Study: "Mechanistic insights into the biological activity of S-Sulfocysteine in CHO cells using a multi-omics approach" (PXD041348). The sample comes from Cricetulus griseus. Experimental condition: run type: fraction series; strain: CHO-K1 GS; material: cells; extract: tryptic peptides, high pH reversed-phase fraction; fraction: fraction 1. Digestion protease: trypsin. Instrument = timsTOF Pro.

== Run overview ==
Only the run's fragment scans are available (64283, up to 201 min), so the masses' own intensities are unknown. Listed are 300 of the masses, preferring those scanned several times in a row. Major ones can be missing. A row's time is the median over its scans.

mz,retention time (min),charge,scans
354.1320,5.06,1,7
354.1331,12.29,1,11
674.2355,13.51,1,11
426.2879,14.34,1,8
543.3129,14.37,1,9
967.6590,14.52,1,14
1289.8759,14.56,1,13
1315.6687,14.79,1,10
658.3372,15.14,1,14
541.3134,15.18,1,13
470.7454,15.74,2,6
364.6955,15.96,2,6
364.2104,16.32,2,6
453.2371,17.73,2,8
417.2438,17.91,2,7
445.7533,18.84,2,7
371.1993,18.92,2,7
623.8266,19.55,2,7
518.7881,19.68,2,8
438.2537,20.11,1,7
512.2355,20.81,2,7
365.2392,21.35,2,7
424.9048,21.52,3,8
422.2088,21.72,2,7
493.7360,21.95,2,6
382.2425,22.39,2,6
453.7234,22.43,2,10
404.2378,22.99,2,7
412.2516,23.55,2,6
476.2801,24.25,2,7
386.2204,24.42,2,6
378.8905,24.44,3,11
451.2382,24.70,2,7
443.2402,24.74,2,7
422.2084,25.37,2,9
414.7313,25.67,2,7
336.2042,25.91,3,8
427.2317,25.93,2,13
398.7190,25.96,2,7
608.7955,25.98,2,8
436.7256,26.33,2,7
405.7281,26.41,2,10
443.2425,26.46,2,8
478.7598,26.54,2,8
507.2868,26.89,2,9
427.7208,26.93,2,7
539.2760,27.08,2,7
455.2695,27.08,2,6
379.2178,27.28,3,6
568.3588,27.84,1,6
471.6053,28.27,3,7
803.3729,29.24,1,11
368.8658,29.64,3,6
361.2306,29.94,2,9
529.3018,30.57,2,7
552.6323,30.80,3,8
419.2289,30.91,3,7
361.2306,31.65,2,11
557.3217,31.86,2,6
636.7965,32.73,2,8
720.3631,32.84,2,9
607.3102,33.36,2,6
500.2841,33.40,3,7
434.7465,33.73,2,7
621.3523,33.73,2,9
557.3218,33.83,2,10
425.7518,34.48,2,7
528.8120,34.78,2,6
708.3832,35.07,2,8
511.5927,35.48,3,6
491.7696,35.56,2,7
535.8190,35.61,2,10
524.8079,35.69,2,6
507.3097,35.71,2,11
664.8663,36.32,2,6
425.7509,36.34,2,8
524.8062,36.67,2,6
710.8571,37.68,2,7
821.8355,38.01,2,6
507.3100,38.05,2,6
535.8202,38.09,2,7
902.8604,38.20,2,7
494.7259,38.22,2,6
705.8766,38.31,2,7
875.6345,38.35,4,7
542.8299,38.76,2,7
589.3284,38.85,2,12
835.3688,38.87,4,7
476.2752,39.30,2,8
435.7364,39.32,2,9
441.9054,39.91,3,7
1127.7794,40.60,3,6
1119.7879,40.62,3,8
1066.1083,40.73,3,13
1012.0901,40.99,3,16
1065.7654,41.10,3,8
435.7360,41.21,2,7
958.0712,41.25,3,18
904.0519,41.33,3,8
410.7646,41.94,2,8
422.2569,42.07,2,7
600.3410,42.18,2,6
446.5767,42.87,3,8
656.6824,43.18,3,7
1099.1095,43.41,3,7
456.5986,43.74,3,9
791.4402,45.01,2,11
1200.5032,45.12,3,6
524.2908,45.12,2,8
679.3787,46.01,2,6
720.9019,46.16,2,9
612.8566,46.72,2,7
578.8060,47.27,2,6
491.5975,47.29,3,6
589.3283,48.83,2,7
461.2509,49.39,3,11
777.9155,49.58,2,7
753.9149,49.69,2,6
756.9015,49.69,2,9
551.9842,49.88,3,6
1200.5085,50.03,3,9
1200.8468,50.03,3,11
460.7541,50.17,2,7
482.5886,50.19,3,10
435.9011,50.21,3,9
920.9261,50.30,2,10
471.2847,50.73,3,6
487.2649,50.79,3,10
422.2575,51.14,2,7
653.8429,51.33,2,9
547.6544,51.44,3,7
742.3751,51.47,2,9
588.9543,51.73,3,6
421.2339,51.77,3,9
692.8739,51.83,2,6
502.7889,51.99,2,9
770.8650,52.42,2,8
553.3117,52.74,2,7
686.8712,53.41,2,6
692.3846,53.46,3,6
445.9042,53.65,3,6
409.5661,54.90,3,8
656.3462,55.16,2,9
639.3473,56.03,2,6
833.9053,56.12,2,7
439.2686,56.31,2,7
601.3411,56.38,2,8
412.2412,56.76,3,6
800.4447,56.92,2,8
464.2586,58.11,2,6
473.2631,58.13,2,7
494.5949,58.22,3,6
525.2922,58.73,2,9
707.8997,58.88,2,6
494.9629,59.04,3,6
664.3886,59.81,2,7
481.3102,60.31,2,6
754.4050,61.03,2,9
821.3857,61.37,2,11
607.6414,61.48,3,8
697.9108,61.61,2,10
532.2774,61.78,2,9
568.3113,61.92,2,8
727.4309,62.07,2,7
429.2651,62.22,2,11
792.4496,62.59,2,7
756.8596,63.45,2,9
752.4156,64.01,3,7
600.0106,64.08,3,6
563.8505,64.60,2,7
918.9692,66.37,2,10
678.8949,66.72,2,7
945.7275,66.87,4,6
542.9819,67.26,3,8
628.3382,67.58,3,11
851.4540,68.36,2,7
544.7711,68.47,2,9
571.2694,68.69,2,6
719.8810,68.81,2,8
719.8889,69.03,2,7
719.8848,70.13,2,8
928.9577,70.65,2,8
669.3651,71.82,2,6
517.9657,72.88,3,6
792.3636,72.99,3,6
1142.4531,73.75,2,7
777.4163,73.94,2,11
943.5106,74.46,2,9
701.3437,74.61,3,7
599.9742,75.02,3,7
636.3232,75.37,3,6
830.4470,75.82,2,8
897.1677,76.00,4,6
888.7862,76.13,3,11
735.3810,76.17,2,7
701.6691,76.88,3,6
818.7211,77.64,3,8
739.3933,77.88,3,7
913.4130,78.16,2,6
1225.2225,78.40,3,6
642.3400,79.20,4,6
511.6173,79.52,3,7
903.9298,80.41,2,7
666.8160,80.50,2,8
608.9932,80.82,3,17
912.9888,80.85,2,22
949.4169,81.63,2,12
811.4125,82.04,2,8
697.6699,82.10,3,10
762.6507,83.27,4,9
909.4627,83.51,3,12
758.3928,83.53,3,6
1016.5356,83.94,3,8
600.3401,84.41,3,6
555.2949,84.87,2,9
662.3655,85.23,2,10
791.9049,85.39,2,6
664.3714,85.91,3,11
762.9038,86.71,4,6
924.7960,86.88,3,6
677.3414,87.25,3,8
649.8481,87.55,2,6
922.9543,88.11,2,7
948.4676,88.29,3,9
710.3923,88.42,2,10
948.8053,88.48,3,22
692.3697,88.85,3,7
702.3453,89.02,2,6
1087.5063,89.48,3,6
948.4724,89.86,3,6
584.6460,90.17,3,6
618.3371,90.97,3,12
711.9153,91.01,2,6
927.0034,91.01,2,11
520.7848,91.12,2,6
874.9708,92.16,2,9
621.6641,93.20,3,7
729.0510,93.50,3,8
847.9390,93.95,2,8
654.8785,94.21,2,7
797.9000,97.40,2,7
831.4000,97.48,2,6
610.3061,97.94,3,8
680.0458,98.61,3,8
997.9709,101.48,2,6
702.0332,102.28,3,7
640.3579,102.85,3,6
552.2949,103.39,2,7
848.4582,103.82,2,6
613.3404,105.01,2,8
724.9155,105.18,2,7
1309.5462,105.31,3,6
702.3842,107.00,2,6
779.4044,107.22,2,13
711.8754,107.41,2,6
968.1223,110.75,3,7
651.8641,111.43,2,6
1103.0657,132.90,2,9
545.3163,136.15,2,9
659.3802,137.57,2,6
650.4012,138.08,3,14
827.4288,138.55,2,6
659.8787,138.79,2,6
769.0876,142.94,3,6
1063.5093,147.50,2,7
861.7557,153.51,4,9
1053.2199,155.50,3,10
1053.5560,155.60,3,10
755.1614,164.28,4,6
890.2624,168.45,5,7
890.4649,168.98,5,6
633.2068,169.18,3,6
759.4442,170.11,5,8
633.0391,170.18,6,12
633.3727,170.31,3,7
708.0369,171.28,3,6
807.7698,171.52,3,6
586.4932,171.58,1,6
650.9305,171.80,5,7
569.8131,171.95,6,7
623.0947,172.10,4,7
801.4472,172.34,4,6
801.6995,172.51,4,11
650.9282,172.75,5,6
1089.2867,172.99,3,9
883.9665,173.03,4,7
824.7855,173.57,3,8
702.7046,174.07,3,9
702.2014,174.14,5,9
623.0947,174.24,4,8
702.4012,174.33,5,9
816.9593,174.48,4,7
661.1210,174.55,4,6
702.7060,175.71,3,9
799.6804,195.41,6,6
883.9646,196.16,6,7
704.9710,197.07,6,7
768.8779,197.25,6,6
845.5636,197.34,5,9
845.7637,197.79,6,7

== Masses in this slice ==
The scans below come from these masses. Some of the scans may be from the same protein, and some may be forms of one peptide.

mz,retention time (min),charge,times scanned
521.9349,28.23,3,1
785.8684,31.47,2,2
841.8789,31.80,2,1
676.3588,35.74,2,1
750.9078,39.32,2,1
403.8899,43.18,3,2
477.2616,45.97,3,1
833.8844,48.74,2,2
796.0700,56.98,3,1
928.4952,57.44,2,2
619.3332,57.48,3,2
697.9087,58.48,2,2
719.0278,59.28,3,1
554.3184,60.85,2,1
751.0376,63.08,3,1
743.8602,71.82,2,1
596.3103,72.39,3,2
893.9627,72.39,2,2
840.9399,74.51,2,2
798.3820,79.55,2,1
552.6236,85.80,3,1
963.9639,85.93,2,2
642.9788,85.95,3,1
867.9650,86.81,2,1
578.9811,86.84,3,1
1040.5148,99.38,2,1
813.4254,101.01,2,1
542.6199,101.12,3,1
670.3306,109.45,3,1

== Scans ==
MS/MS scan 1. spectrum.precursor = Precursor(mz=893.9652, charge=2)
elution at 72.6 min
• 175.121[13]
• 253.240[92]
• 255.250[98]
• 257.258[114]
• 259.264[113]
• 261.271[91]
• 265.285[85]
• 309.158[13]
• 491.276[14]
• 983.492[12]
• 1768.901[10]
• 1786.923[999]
Match: (tmtpro)-ADAELGAGTAAEPGPR
Conf.: low, 60%
From: Exosome complex component RRP46 (Exosc5, A0A8C2MBR6), if the peptide is right
Assigned peaks:
* 1786.923 = precursor+
* 491.276 = b2+
* 175.121 = y1+
* 983.492 = y11+

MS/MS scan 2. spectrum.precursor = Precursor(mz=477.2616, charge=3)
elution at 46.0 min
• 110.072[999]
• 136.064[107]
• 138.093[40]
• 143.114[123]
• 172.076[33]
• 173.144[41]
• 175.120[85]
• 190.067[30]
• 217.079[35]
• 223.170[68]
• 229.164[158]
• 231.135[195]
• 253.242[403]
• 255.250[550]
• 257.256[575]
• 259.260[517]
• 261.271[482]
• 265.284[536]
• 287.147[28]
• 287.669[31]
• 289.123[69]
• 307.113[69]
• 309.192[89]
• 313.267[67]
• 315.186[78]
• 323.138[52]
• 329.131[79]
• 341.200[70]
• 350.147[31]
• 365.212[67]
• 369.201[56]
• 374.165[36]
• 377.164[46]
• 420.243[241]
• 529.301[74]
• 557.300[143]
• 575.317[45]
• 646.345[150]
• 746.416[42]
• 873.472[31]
Match: (tmtpro)-DHQVAALSER
Conf.: very high, 99%
From: E3 ubiquitin-protein ligase Midline-1 (Mid1, G3HV95)
Assigned peaks:
* 110.072 = Imm-H
* 420.243 = b1+
* 646.345 = y6+
* 557.300 = b2+
* 175.120 = y1+
* 529.301 = a2+
* 575.317 = y5+
* 374.165 = y3-NH3+
* 873.472 = y8+

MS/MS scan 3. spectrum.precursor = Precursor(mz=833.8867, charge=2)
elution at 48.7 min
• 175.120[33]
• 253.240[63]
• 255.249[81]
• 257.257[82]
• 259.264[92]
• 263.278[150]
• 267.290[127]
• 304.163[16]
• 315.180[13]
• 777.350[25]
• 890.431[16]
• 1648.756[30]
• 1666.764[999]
Match: (tmtpro)-GQGPMDEGTADER
Conf.: high, 90%
From: Lysosome membrane protein 2 isoform X2 (Scarb2, A0A8C2QIA3)
Assigned peaks:
* 1666.764 = precursor+
* 175.120 = y1+
* 777.350 = y7+
* 890.431 = b6+
* 304.163 = y2+

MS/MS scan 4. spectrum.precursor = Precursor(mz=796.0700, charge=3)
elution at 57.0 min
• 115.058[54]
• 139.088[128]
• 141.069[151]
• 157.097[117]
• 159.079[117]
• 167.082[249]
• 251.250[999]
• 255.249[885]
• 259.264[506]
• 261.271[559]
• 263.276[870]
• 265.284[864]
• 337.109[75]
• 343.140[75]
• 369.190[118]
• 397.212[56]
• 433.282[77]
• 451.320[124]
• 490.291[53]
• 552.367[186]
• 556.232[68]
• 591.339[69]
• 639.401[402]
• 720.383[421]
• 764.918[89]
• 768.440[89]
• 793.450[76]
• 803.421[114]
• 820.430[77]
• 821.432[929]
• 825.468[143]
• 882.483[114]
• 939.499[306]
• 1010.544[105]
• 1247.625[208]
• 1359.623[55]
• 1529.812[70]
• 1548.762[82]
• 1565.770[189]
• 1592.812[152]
Match: (tmtpro)-AGGTETPSANGEAGGGESTK(tmtpro)
Conf.: very high, 99%
From: DnaJ homolog subfamily B member 12 isoform X2 (Dnajb12, A0A9J7EWE0)
Assigned peaks:
* 821.432 = b6+
* 720.383 = b5+
* 639.401 = y3+
* 939.499 = y7+
* 1247.625 = b11+
* 1565.770 = y14+
* 552.367 = y2+
* 825.468 = y5+
* 451.320 = y1+
* 882.483 = y6+
* 803.421 = b6-H2O+
* 1010.544 = y8+
* 768.440 = y4+
* 591.339 = b4+
* 556.232 = PSANGE internal
* 1359.623 = b12-NH3+
* 490.291 = b3+

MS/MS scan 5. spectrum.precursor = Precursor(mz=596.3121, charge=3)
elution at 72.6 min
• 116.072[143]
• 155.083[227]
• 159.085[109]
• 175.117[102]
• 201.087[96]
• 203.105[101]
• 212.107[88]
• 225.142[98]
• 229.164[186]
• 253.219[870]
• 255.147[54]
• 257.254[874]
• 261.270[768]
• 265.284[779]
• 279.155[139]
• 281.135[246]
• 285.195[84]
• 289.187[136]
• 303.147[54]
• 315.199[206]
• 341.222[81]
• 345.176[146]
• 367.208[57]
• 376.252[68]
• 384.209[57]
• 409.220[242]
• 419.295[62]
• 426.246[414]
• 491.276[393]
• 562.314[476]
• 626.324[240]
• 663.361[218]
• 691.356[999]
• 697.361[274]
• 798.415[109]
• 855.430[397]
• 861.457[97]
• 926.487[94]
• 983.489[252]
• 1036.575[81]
Match: (tmtpro)-ADAELGAGTAAEPGPR
Conf.: very high, 99%
From: Exosome complex component RRP46 (Exosc5, A0A8C2MBR6)
Assigned peaks:
* 691.356 = b4+
* 562.314 = b3+
* 426.246 = y4+
* 855.430 = y9+
* 491.276 = b2+
* 697.361 = y7+
* 983.489 = y11+
* 409.220 = y4-NH3+
* 626.324 = y6+
* 155.083 = PG internal
* 663.361 = a4+
* 798.415 = y8+
* 175.117 = y1+
* 861.457 = b6+
* 201.087 = AE internal
* 376.252 = b1+
* 255.147 = y2-NH3+

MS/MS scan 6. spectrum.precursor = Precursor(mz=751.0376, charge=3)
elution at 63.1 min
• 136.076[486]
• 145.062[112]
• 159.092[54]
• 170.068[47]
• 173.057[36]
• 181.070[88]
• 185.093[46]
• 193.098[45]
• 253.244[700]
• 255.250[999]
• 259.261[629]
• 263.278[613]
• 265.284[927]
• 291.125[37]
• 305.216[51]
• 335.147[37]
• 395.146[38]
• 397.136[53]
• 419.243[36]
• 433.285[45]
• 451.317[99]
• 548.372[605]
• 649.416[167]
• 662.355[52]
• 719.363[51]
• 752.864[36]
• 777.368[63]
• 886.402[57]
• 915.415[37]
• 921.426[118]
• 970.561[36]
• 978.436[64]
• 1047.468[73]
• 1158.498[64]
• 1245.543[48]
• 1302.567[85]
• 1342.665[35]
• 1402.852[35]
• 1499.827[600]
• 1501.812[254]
Match: (tmtpro)-GADNDGSGSESGYTTPK(tmtpro)
Conf.: very high, 99%
From: Nuclear FMR1 interacting protein 2 (LOC100757378, A0A8C2MPD8)
Assigned peaks:
* 548.372 = y2+
* 136.076 = Imm-Y
* 649.416 = y3+
* 921.426 = b7+
* 451.317 = y1+
* 1047.468 = b9-H2O+
* 978.436 = b8+
* 777.368 = b5+
* 662.355 = b4+
* 305.216 = intact tag
* 970.561 = y6+

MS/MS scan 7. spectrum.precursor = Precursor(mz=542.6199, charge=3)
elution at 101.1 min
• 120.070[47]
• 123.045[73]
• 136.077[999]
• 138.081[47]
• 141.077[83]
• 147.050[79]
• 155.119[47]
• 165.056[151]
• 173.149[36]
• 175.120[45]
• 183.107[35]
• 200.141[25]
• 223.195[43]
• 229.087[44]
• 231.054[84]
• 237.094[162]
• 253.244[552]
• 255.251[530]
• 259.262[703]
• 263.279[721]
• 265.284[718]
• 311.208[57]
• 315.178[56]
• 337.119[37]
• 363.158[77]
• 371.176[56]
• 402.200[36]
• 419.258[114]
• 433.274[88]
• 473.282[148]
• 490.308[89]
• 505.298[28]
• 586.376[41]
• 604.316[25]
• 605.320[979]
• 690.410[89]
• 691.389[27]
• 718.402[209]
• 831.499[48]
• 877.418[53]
Match: (tmtpro)-NVEDDYIANLR
Conf.: very high, 98%
From: DnaJ homolog subfamily B member 12 isoform X2 (Dnajb12, A0A9J7EWE0)
Assigned peaks:
* 136.077 = Imm-Y
* 473.282 = y4+
* 419.258 = b1+
* 877.418 = b5+
* 175.120 = y1+
* 586.376 = y5+

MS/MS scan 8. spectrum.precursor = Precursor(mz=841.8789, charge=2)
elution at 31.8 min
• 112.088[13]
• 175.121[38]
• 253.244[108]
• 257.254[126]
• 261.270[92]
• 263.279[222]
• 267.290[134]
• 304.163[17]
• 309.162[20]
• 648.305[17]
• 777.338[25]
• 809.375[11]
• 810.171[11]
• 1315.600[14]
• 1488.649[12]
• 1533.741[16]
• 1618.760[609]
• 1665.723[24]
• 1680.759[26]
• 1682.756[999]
Compared with scan 3, this peptide measures about 15.98 Da heavier. Shared peaks include scan 3's y1+, y2+ and y7+.
Match: (tmtpro)-GQGPM(ox)DEGTADER
Conf.: high, 90%
From: Lysosome membrane protein 2 isoform X2 (Scarb2, A0A8C2QIA3)
Assigned peaks:
* 1682.756 = precursor+
* 175.121 = y1+
* 777.338 = y7+
* 304.163 = y2+
* 648.305 = y6+
* 1315.600 = b11-CH4SO+
* 112.088 = Imm-R-NH3

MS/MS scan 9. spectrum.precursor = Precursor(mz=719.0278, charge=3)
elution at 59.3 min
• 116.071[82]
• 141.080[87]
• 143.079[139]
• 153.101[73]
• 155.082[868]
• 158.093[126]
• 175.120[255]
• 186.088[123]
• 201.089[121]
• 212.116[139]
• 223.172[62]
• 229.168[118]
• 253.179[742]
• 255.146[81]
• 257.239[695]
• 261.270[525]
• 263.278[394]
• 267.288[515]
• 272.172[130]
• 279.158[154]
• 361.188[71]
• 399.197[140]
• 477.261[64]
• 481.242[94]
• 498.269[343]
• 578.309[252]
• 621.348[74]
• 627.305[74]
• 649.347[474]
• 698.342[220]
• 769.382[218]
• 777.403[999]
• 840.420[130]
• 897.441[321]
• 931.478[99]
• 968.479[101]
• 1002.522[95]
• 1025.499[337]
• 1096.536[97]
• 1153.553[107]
Match: (tmtpro)-GDTAAGPGAGAGAGAAAEPEPR
Conf.: very high, 99%
From: Nucleoredoxin (Nxn, A0A8C2M2Q5)
Assigned peaks:
* 777.403 = b6+
* 155.082 = GP internal
* 649.347 = b4+
* 498.269 = y4+
* 1025.499 = y11+
* 897.441 = y9+
* 175.120 = y1+
* 578.309 = b3+
* 698.342 = y6+
* 769.382 = y7+
* 840.420 = y8+
* 272.172 = y2+
* 158.093 = y1-NH3+
* 186.088 = GAG internal
* 1153.553 = y13+
* 968.479 = y10+
* 931.478 = b8+
* 1096.536 = y12+
* 1002.522 = b9+
* 481.242 = y4-NH3+
* 255.146 = y2-NH3+
* 627.305 = y5+
* 621.348 = a4+
* 477.261 = b2+

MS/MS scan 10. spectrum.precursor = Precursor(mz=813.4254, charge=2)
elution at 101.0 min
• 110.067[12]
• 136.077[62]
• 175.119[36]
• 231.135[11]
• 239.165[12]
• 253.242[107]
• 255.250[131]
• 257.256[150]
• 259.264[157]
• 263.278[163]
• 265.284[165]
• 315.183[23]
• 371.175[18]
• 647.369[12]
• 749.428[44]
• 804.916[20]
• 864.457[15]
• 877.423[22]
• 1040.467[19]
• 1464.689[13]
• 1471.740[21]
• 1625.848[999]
Match: (tmtpro)-NVEDDYIANLR
Conf.: high, 90%
From: DnaJ homolog subfamily B member 12 isoform X2 (Dnajb12, A0A9J7EWE0)
Assigned peaks:
* 1625.848 = precursor+
* 136.077 = Imm-Y
* 749.428 = y6+
* 175.119 = y1+
* 877.423 = b5+
* 804.916 = precursor-NH3++
* 864.457 = y7+
* 647.369 = b3+

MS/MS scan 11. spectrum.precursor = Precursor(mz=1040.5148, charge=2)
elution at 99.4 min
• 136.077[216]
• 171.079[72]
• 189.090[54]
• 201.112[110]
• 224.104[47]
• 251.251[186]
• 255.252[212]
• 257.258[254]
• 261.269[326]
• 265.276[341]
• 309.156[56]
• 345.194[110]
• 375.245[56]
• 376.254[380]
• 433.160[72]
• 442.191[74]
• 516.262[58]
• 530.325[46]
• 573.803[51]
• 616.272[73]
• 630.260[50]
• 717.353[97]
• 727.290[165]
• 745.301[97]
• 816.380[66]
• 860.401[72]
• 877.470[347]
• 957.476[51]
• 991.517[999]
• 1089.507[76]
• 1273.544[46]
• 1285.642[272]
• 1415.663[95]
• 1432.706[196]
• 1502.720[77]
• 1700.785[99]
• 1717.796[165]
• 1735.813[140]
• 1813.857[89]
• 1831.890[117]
Match: (tmtpro)-APGPSYNPGSAESESLVN
Conf.: moderate, 80%
From: Pleckstrin homology-like domain family B member 1 (Phldb1, A0A8C2N012), if the peptide is right
Assigned peaks:
* 991.517 = b7+
* 376.254 = b1+
* 877.470 = b6+
* 1285.642 = b11-H2O+
* 136.077 = Imm-Y
* 1432.706 = b12+
* 1717.796 = b15-H2O+
* 1735.813 = b15+
* 1502.720 = b13-NH3+
* 1089.507 = y11+
* 442.191 = PGSAE internal
* 616.272 = PGPSYN internal
* 433.160 = ESES internal
* 530.325 = b3+

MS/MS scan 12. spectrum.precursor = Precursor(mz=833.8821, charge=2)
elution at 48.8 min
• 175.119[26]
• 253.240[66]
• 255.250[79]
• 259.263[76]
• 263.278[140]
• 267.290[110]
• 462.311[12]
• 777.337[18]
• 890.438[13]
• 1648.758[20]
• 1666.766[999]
Same precursor as scan 3 and at about the same time. Recurring here: that scan's b6+, y1+ and y7+.
Match: (tmtpro)-GQGPMDEGTADER
Conf.: low, 60%
From: Lysosome membrane protein 2 isoform X2 (Scarb2, A0A8C2QIA3), if the peptide is right
Assigned peaks:
* 1666.766 = precursor+
* 175.119 = y1+
* 777.337 = y7+
* 890.438 = b6+

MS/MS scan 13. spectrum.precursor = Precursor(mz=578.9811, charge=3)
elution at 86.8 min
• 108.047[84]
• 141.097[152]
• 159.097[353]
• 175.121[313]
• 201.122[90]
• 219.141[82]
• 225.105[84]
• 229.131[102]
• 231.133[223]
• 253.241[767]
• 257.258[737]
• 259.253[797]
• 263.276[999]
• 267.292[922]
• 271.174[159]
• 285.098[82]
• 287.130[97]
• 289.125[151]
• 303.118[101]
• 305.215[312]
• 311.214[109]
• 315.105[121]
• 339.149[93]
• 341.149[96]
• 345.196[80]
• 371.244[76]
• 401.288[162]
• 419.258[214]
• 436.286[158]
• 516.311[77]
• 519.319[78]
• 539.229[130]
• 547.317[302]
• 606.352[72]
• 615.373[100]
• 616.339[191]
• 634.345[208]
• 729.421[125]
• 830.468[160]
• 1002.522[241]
Match: (tmtpro)-NQSVGDTNVDLIR
Conf.: very high, 99%
From: Lysosome membrane protein 2 isoform X2 (Scarb2, A0A8C2QIA3)
Assigned peaks:
* 175.121 = y1+
* 305.215 = intact tag
* 547.317 = b2+
* 1002.522 = y9+
* 419.258 = b1+
* 634.345 = b3+
* 616.339 = b3-H2O+
* 401.288 = y3+
* 830.468 = y7+
* 271.174 = y2-NH3+
* 729.421 = y6+
* 615.373 = y5+
* 519.319 = a2+
* 516.311 = y4+
* 606.352 = a3+

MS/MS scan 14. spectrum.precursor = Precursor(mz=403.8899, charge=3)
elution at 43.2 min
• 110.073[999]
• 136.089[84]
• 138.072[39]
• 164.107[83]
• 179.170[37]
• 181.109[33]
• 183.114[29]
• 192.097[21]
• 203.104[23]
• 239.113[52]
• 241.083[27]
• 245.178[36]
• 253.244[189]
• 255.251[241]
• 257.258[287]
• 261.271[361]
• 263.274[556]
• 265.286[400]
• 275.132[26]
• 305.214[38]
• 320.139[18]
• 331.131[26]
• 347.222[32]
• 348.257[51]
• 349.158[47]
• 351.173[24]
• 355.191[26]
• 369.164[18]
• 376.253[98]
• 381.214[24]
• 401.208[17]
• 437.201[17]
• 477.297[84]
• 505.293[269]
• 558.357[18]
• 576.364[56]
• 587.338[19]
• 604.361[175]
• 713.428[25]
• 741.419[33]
Match: unidentified

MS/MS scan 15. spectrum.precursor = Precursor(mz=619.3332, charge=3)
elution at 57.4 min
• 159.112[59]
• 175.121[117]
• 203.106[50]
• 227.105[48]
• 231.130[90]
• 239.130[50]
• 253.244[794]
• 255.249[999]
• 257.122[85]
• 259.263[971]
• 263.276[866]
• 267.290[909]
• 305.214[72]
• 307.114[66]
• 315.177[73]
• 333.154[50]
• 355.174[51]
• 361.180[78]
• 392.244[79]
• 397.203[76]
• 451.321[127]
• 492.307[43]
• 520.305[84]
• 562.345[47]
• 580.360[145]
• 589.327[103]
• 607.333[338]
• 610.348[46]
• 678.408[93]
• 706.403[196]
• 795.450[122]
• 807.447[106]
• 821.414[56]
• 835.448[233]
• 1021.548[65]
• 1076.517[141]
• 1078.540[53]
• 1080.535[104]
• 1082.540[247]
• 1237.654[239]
Match: (tmtpro)-SQSVEPESQEK(tmtpro)
Conf.: very high, 99%
From: Pre-mRNA-splicing factor 38B (Prpf38b, A0A061INW6)
Assigned peaks:
* 607.333 = b3+
* 835.448 = b5+
* 706.403 = b4+
* 580.360 = y2+
* 451.321 = y1+
* 795.450 = y4+
* 807.447 = a5+
* 589.327 = b3-H2O+
* 678.408 = a4+
* 520.305 = b2+
* 392.244 = b1+
* 305.214 = intact tag
* 1021.548 = y6+
* 562.345 = y2-H2O+
* 492.307 = a2+

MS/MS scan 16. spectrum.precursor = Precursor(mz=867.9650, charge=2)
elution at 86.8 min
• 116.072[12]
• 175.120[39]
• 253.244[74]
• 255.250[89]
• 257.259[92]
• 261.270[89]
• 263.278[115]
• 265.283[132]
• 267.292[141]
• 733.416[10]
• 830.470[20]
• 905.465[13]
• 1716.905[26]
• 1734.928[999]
Match: (tmtpro)-NQSVGDTNVDLIR
Conf.: high, 90%
From: Lysosome membrane protein 2 isoform X2 (Scarb2, A0A8C2QIA3)
Assigned peaks:
* 1734.928 = precursor+
* 175.120 = y1+
* 830.470 = y7+
* 905.465 = b6+
* 733.416 = b4+

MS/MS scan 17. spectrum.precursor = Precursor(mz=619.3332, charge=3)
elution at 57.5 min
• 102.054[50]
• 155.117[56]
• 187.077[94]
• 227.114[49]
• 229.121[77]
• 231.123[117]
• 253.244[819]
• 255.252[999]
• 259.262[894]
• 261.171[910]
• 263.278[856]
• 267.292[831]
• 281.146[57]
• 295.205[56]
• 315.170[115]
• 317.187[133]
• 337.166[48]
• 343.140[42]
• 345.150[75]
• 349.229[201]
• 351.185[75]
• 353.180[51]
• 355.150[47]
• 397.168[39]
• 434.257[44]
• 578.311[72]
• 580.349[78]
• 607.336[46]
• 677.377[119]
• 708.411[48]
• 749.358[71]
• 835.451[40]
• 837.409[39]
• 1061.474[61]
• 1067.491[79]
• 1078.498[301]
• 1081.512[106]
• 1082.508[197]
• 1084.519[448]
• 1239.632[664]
Match: (tmtpro)-SQSVEPESQEK(tmtpro)
Conf.: high, 90%
From: Pre-mRNA-splicing factor 38B (Prpf38b, A0A061INW6)
Assigned peaks:
* 102.054 = Imm-E
* 708.411 = y3+
* 607.336 = b3+
* 835.451 = b5+

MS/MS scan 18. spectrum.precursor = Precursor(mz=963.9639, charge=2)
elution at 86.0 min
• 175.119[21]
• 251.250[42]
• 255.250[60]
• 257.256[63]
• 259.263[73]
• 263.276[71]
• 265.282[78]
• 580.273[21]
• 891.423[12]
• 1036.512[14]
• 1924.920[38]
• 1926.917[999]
Match: (tmtpro)-C(cam)DPVDYSNSPEALR
Conf.: low, 60%
From: Elongation of very long chain fatty acids protein 1 (Elovl1, G3HFH1), if the peptide is right
Assigned peaks:
* 1926.917 = precursor+
* 580.273 = b2+
* 175.119 = y1+
* 1036.512 = y9+
* 891.423 = b5+

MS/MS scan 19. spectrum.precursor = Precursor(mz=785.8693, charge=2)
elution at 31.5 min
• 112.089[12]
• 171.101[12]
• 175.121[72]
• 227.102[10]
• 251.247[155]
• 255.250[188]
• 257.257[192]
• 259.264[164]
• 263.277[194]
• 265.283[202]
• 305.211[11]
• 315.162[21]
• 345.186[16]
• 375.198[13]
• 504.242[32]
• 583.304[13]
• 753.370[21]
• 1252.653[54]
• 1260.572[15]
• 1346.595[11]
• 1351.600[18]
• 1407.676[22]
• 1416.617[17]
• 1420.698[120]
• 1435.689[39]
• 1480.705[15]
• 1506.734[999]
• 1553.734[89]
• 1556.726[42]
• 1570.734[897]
Match: (ac)-M(ox)ESNK(tmtpro)DEAER
Conf.: high, 90%
From: DnaJ homolog subfamily B member 12 isoform X2 (Dnajb12, A0A9J7EWE0)
Assigned peaks:
* 1570.734 = precursor+
* 175.121 = y1+
* 1252.653 = y8+
* 504.242 = y4+
* 375.198 = y3+
* 583.304 = y7++

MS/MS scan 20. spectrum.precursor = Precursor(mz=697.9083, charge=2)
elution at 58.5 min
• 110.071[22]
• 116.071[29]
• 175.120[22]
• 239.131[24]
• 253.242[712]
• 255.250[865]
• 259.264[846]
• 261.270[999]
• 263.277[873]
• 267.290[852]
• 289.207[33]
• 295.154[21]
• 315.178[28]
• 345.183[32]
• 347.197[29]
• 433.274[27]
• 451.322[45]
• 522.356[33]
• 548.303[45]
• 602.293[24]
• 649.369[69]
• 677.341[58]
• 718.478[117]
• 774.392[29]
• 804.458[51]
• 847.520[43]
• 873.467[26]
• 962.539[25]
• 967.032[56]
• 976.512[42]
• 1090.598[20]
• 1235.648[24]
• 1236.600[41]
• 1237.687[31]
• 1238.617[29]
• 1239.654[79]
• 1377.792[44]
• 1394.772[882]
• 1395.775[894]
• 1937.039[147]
Match: (tmtpro)-QDEPVAK(tmtpro)
Conf.: high, 90%
From: G-patch domain and KOW motifs-containing protein (Gpkow, G3HNC0)
Assigned peaks:
* 718.478 = y4+
* 677.341 = b3+
* 451.322 = y1+
* 548.303 = b2+
* 847.520 = y5+
* 522.356 = y2+
* 774.392 = b4+
* 433.274 = b1+
* 873.467 = b5+
* 962.539 = y6+

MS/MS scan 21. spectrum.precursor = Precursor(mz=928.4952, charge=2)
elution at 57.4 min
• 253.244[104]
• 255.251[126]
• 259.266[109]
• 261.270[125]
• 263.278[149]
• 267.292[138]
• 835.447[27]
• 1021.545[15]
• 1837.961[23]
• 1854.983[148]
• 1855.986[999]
Match: (tmtpro)-SQSVEPESQEK(tmtpro)
Conf.: low, 60%
From: Pre-mRNA-splicing factor 38B (Prpf38b, A0A061INW6), if the peptide is right
Assigned peaks:
* 1855.986 = precursor+
* 835.447 = b5+
* 1021.545 = y6+

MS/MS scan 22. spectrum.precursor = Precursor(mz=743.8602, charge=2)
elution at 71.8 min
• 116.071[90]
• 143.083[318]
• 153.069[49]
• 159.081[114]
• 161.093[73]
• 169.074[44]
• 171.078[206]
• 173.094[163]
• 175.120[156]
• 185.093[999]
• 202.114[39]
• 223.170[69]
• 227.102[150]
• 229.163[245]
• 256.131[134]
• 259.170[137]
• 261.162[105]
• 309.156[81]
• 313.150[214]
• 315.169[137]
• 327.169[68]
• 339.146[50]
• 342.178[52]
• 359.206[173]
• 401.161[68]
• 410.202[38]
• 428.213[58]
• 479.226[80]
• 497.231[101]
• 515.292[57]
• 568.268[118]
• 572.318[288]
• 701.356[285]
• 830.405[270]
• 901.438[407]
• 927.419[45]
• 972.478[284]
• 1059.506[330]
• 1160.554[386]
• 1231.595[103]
Match: (ac)-AAAATSAAEEGGVPSR
Conf.: very high, 99%
From: SH3KBP1-binding protein 1 (Shkbp1, A0A9J7GMA0)
Assigned peaks:
* 185.093 = b2+
* 901.438 = y9+
* 1160.554 = y12+
* 1059.506 = y11+
* 143.083 = AA internal
* 572.318 = y6+
* 701.356 = y7+
* 972.478 = y10+
* 830.405 = y8+
* 359.206 = y3+
* 173.094 = AT internal
* 175.120 = y1+
* 315.169 = AAAT internal
* 256.131 = b3+
* 568.268 = b7-H2O+
* 1231.595 = y13+
* 497.231 = b6-H2O+
* 309.156 = b4-H2O+
* 327.169 = b4+
* 428.213 = b5+
* 515.292 = y5+
* 342.178 = y3-NH3+
* 410.202 = b5-H2O+

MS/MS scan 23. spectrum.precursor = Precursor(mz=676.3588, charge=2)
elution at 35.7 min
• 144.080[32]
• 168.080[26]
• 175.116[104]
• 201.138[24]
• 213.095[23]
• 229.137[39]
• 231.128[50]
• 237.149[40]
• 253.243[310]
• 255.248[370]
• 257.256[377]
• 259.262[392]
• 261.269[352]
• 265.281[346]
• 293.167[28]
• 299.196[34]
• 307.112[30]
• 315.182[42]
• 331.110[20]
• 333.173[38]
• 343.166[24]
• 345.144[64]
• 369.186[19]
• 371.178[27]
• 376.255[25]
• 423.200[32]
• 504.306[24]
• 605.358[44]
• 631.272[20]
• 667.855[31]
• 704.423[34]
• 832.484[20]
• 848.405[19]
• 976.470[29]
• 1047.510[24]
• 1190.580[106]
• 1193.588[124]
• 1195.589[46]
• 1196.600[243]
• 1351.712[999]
Match: (tmtpro)-AQTVQESER
Conf.: high, 90%
From: Pleckstrin homology-like domain family B member 1 (Phldb1, A0A8C2N012)
Assigned peaks:
* 1351.712 = precursor+
* 175.116 = y1+
* 605.358 = b3+
* 704.423 = b4+
* 667.855 = precursor-NH3++
* 976.470 = y8+
* 376.255 = b1+
* 504.306 = b2+
* 631.272 = y5-NH3+
* 832.484 = b5+
* 848.405 = y7+

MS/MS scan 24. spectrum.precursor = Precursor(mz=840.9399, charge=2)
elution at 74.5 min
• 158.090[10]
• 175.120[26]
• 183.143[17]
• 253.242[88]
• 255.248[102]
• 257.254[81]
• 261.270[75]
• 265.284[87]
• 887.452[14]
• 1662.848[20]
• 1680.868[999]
Match: (tmtpro)-SLSSDEATNPISR
Conf.: low, 60%
From: Nuclear FMR1 interacting protein 2 (LOC100757378, A0A8C2MPD8), if the peptide is right
Assigned peaks:
* 1680.868 = precursor+
* 175.120 = y1+
* 887.452 = y8+
* 158.090 = y1-NH3+

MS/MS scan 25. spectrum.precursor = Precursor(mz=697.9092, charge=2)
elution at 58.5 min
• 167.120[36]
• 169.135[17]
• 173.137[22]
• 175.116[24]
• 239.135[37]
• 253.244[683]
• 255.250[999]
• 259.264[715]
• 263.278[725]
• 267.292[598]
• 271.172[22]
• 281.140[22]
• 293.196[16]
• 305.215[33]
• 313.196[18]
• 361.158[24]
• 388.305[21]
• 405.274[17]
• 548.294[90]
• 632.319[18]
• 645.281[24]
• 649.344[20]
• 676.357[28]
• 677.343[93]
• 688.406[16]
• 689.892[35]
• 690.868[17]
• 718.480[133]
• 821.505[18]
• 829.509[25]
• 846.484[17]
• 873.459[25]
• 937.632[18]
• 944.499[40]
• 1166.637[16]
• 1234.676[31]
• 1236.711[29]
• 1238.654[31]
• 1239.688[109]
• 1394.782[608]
The same precursor as scan 20 and at about the same time. Shared peaks include that scan's b2+, b3+, b5+ and y4+.
Match: (tmtpro)-QDEPVAK(tmtpro)
Conf.: high, 90%
From: G-patch domain and KOW motifs-containing protein (Gpkow, G3HNC0)
Assigned peaks:
* 718.480 = y4+
* 677.343 = b3+
* 548.294 = b2+
* 944.499 = b6+
* 305.215 = intact tag
* 873.459 = b5+
* 829.509 = y5-H2O+
* 649.344 = a3+
* 405.274 = a1+

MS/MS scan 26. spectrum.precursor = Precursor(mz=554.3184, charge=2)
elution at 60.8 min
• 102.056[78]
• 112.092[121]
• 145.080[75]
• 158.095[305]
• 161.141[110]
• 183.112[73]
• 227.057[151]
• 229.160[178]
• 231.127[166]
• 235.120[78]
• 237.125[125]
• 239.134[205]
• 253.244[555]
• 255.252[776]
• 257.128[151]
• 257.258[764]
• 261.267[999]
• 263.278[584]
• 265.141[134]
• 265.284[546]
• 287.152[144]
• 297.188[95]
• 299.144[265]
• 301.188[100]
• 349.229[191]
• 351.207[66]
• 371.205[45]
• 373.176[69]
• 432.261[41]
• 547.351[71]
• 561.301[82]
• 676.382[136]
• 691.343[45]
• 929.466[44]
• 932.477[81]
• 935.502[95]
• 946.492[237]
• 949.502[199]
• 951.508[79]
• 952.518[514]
Match: (tmtpro)-IEEVSAR
Conf.: high, 85%
From: DNA ligase (Lig1, A0A8C2LMD6)
Assigned peaks:
* 158.095 = y1-NH3+
* 676.382 = b3+
* 561.301 = y5+
* 102.056 = Imm-E
* 547.351 = b2+
* 432.261 = y4+

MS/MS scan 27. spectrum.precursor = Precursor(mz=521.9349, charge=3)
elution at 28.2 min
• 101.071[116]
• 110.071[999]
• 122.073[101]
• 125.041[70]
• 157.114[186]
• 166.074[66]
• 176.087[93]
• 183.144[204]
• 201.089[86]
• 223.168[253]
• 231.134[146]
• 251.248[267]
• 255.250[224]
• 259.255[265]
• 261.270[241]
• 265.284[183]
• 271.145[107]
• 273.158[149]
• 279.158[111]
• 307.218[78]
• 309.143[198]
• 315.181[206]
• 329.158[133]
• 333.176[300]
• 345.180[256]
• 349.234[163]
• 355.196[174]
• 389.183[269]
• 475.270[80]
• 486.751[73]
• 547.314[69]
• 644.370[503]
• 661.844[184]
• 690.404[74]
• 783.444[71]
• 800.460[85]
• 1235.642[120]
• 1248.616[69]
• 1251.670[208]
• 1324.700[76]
Match: (ac)-AQAEGAGHRPLATSR
Conf.: high, 90%
From: Vesicle transport protein USE1 (I79_005155, G3H4F4)
Assigned peaks:
* 110.071 = Imm-H
* 644.370 = y6+
* 345.180 = y3-H2O+
* 1251.670 = y12+
* 661.844 = y13++
* 101.071 = Imm-Q
* 800.460 = y7+
* 783.444 = y7-NH3+
* 547.314 = y5+

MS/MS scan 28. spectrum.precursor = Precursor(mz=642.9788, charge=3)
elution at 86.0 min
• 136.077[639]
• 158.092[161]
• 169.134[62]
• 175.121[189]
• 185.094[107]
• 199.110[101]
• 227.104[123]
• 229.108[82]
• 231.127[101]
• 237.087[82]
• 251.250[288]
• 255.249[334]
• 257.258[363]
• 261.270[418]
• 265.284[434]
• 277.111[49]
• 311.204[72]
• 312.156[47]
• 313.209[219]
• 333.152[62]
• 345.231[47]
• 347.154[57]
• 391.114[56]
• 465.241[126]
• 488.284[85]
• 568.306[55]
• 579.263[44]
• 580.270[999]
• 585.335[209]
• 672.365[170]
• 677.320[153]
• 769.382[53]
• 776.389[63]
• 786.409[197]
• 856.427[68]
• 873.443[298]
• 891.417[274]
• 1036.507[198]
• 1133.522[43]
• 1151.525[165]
Match: (tmtpro)-C(cam)DPVDYSNSPEALR
Conf.: very high, 99%
From: Elongation of very long chain fatty acids protein 1 (Elovl1, G3HFH1)
Assigned peaks:
* 580.270 = b2+
* 136.077 = Imm-Y
* 873.443 = y8+
* 891.417 = b5+
* 585.335 = y5+
* 1036.507 = y9+
* 786.409 = y7+
* 175.121 = y1+
* 672.365 = y6+
* 1151.525 = y10+
* 158.092 = y1-NH3+
* 677.320 = b3+
* 465.241 = b1+
* 227.104 = PE internal
* 488.284 = y4+
* 856.427 = y8-NH3+
* 776.389 = b4+
* 568.306 = y5-NH3+
* 769.382 = y7-NH3+
* 312.156 = DPV internal
* 1133.522 = y10-H2O+

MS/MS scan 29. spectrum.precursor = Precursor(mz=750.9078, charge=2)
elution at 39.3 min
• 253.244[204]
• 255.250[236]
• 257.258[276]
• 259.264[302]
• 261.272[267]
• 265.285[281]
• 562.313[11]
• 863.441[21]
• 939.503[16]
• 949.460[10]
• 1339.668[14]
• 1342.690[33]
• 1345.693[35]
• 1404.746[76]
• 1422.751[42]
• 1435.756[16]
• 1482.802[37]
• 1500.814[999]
Match: (tmtpro)-GEAGGGESTK(tmtpro)
Conf.: low, 60%
From: DnaJ homolog subfamily B member 12 isoform X2 (Dnajb12, A0A9J7EWE0), if the peptide is right
Assigned peaks:
* 1500.814 = precursor+
* 939.503 = y7+
* 562.313 = b3+
* 949.460 = b8+

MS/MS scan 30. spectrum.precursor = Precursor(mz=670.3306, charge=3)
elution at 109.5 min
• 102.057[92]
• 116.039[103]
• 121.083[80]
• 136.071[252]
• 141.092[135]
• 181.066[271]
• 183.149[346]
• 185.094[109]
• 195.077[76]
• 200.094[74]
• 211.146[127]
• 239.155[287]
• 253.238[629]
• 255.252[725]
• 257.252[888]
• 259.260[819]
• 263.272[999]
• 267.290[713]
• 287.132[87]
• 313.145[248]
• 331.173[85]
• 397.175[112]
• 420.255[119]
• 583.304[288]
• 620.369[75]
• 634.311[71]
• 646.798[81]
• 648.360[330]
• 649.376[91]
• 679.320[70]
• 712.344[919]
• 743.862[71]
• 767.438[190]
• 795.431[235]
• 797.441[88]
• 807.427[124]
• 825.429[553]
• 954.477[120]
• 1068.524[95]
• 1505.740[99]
Match: (tmtpro)-DYEIENQNPLASPTN
Conf.: moderate, 70%
From: Nuclear FMR1 interacting protein 2 (LOC100757378, A0A8C2MPD8), if the peptide is right
Assigned peaks:
* 712.344 = b3+
* 825.429 = b4+
* 583.304 = b2+
* 313.145 = y3-H2O+
* 807.427 = b4-H2O+
* 954.477 = b5+
* 1068.524 = b6+
* 797.441 = a4+

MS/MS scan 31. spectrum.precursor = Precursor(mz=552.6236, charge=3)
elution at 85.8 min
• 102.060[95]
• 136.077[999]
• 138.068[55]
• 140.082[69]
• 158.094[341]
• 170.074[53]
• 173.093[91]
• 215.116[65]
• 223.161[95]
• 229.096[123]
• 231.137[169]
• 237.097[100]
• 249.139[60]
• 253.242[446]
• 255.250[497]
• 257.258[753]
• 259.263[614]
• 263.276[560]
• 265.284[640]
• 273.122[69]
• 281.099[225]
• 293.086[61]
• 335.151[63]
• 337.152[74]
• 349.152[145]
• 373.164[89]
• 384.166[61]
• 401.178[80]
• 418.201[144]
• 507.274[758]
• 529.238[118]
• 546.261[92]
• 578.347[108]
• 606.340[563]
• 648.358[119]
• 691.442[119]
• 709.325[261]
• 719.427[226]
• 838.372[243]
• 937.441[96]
Match: (tmtpro)-SDVLVEYQGEGR
Conf.: very high, 99%
From: N-acetylglucosamine-6-sulfatase (Gns, A0A8C2QDM5)
Assigned peaks:
* 136.077 = Imm-Y
* 507.274 = b2+
* 606.340 = b3+
* 158.094 = y1-NH3+
* 709.325 = y6+
* 838.372 = y7+
* 719.427 = b4+
* 349.152 = YQG internal
* 418.201 = y4+
* 529.238 = y5-NH3+
* 578.347 = a3+
* 937.441 = y8+
* 546.261 = y5+
* 401.178 = y4-NH3+
* 215.116 = y2-NH3+

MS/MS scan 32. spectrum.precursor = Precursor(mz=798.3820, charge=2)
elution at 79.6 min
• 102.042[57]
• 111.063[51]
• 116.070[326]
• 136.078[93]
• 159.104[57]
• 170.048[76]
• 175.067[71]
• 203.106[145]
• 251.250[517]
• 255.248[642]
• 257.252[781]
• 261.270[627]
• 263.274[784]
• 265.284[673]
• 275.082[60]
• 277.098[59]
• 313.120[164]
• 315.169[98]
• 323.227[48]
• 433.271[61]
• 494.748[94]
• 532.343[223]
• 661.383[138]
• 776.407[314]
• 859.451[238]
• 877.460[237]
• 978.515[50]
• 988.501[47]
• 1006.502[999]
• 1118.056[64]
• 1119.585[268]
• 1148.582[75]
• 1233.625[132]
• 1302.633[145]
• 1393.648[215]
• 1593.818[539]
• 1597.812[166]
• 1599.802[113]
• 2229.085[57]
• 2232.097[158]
Match: (tmtpro)-QVEDTEINC(cam)SP
Conf.: very high, 99%
From: Putative tRNA (cytidine(32)/guanosine(34)-2'-O)-methyltransferase (FTSJ1, A0A061I111)
Assigned peaks:
* 1006.502 = b6+
* 116.070 = y1+
* 776.407 = b4+
* 1119.585 = b7+
* 859.451 = b5-H2O+
* 877.460 = b5+
* 532.343 = b2+
* 1393.648 = b9+
* 203.106 = y2+
* 661.383 = b3+
* 1233.625 = b8+
* 433.271 = b1+
* 988.501 = b6-H2O+

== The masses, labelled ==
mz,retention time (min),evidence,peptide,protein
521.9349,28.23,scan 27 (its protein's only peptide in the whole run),(ac)-AQAEGAGHRPLATSR,Vesicle transport protein USE1 (G3H4F4) (rests on one peptide)
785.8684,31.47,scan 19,(ac)-M(ox)ESNK(tmtpro)DEAER,Dnajb12
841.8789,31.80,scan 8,(tmtpro)-GQGPM(ox)DEGTADER,Scarb2
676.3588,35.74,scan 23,(tmtpro)-AQTVQESER,Phldb1
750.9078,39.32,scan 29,(tmtpro)-GEAGGGESTK(tmtpro) (uncertain),"Dnajb12, if the peptide is right"
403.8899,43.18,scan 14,unlabelled,-
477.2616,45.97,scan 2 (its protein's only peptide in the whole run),(tmtpro)-DHQVAALSER,Mid1 (rests on one peptide)
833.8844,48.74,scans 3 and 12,(tmtpro)-GQGPMDEGTADER,Scarb2
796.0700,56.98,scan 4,(tmtpro)-AGGTETPSANGEAGGGESTK(tmtpro),Dnajb12
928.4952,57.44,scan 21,(tmtpro)-SQSVEPESQEK(tmtpro) (uncertain),"Prpf38b, if the peptide is right"
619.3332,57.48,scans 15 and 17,(tmtpro)-SQSVEPESQEK(tmtpro),Prpf38b
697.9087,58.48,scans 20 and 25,(tmtpro)-QDEPVAK(tmtpro),Gpkow
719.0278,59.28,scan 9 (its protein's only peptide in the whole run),(tmtpro)-GDTAAGPGAGAGAGAAAEPEPR,Nxn (rests on one peptide)
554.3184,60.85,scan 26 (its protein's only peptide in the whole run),(tmtpro)-IEEVSAR,Lig1 (rests on one peptide)
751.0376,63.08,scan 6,(tmtpro)-GADNDGSGSESGYTTPK(tmtpro),Nuclear FMR1 interacting protein 2 (A0A8C2MPD8)
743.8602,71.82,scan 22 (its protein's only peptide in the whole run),(ac)-AAAATSAAEEGGVPSR,Shkbp1 (rests on one peptide)
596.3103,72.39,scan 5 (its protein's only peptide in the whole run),(tmtpro)-ADAELGAGTAAEPGPR,Exosc5 (rests on one peptide)
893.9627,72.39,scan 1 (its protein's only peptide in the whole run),(tmtpro)-ADAELGAGTAAEPGPR (uncertain),"Exosc5, if the peptide is right (rests on one peptide)"
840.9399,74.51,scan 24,(tmtpro)-SLSSDEATNPISR (uncertain),"Nuclear FMR1 interacting protein 2 (A0A8C2MPD8), if the peptide is right"
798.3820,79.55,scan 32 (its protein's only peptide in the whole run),(tmtpro)-QVEDTEINC(cam)SP,FTSJ1 (rests on one peptide)
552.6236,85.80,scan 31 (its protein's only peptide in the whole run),(tmtpro)-SDVLVEYQGEGR,Gns (rests on one peptide)
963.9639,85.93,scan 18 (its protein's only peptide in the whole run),(tmtpro)-C(cam)DPVDYSNSPEALR (uncertain),"Elovl1, if the peptide is right (rests on one peptide)"
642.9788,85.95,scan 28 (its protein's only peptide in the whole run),(tmtpro)-C(cam)DPVDYSNSPEALR,Elovl1 (rests on one peptide)
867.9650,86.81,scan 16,(tmtpro)-NQSVGDTNVDLIR,Scarb2
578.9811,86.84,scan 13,(tmtpro)-NQSVGDTNVDLIR,Scarb2
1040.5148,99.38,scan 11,(tmtpro)-APGPSYNPGSAESESLVN (uncertain),"Phldb1, if the peptide is right"
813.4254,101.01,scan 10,(tmtpro)-NVEDDYIANLR,Dnajb12
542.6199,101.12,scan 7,(tmtpro)-NVEDDYIANLR,Dnajb12
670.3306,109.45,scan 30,(tmtpro)-DYEIENQNPLASPTN (uncertain),"Nuclear FMR1 interacting protein 2 (A0A8C2MPD8), if the peptide is right"

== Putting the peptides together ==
- Scans 3, 8, 13 and 16: 2 peptides of Lysosome membrane protein 2 isoform X2 (Scarb2, A0A8C2QIA3). These scans cover residues 122-134 and 460-472 of its 478 residues. Scan 12 may belong here too.
- Scans 4, 7, 10 and 19: 3 peptides of DnaJ homolog subfamily B member 12 isoform X2 (Dnajb12, A0A9J7EWE0). These scans cover residues 1-10, 74-93 and 317-327 of its 378 residues. Scan 29 may belong here too.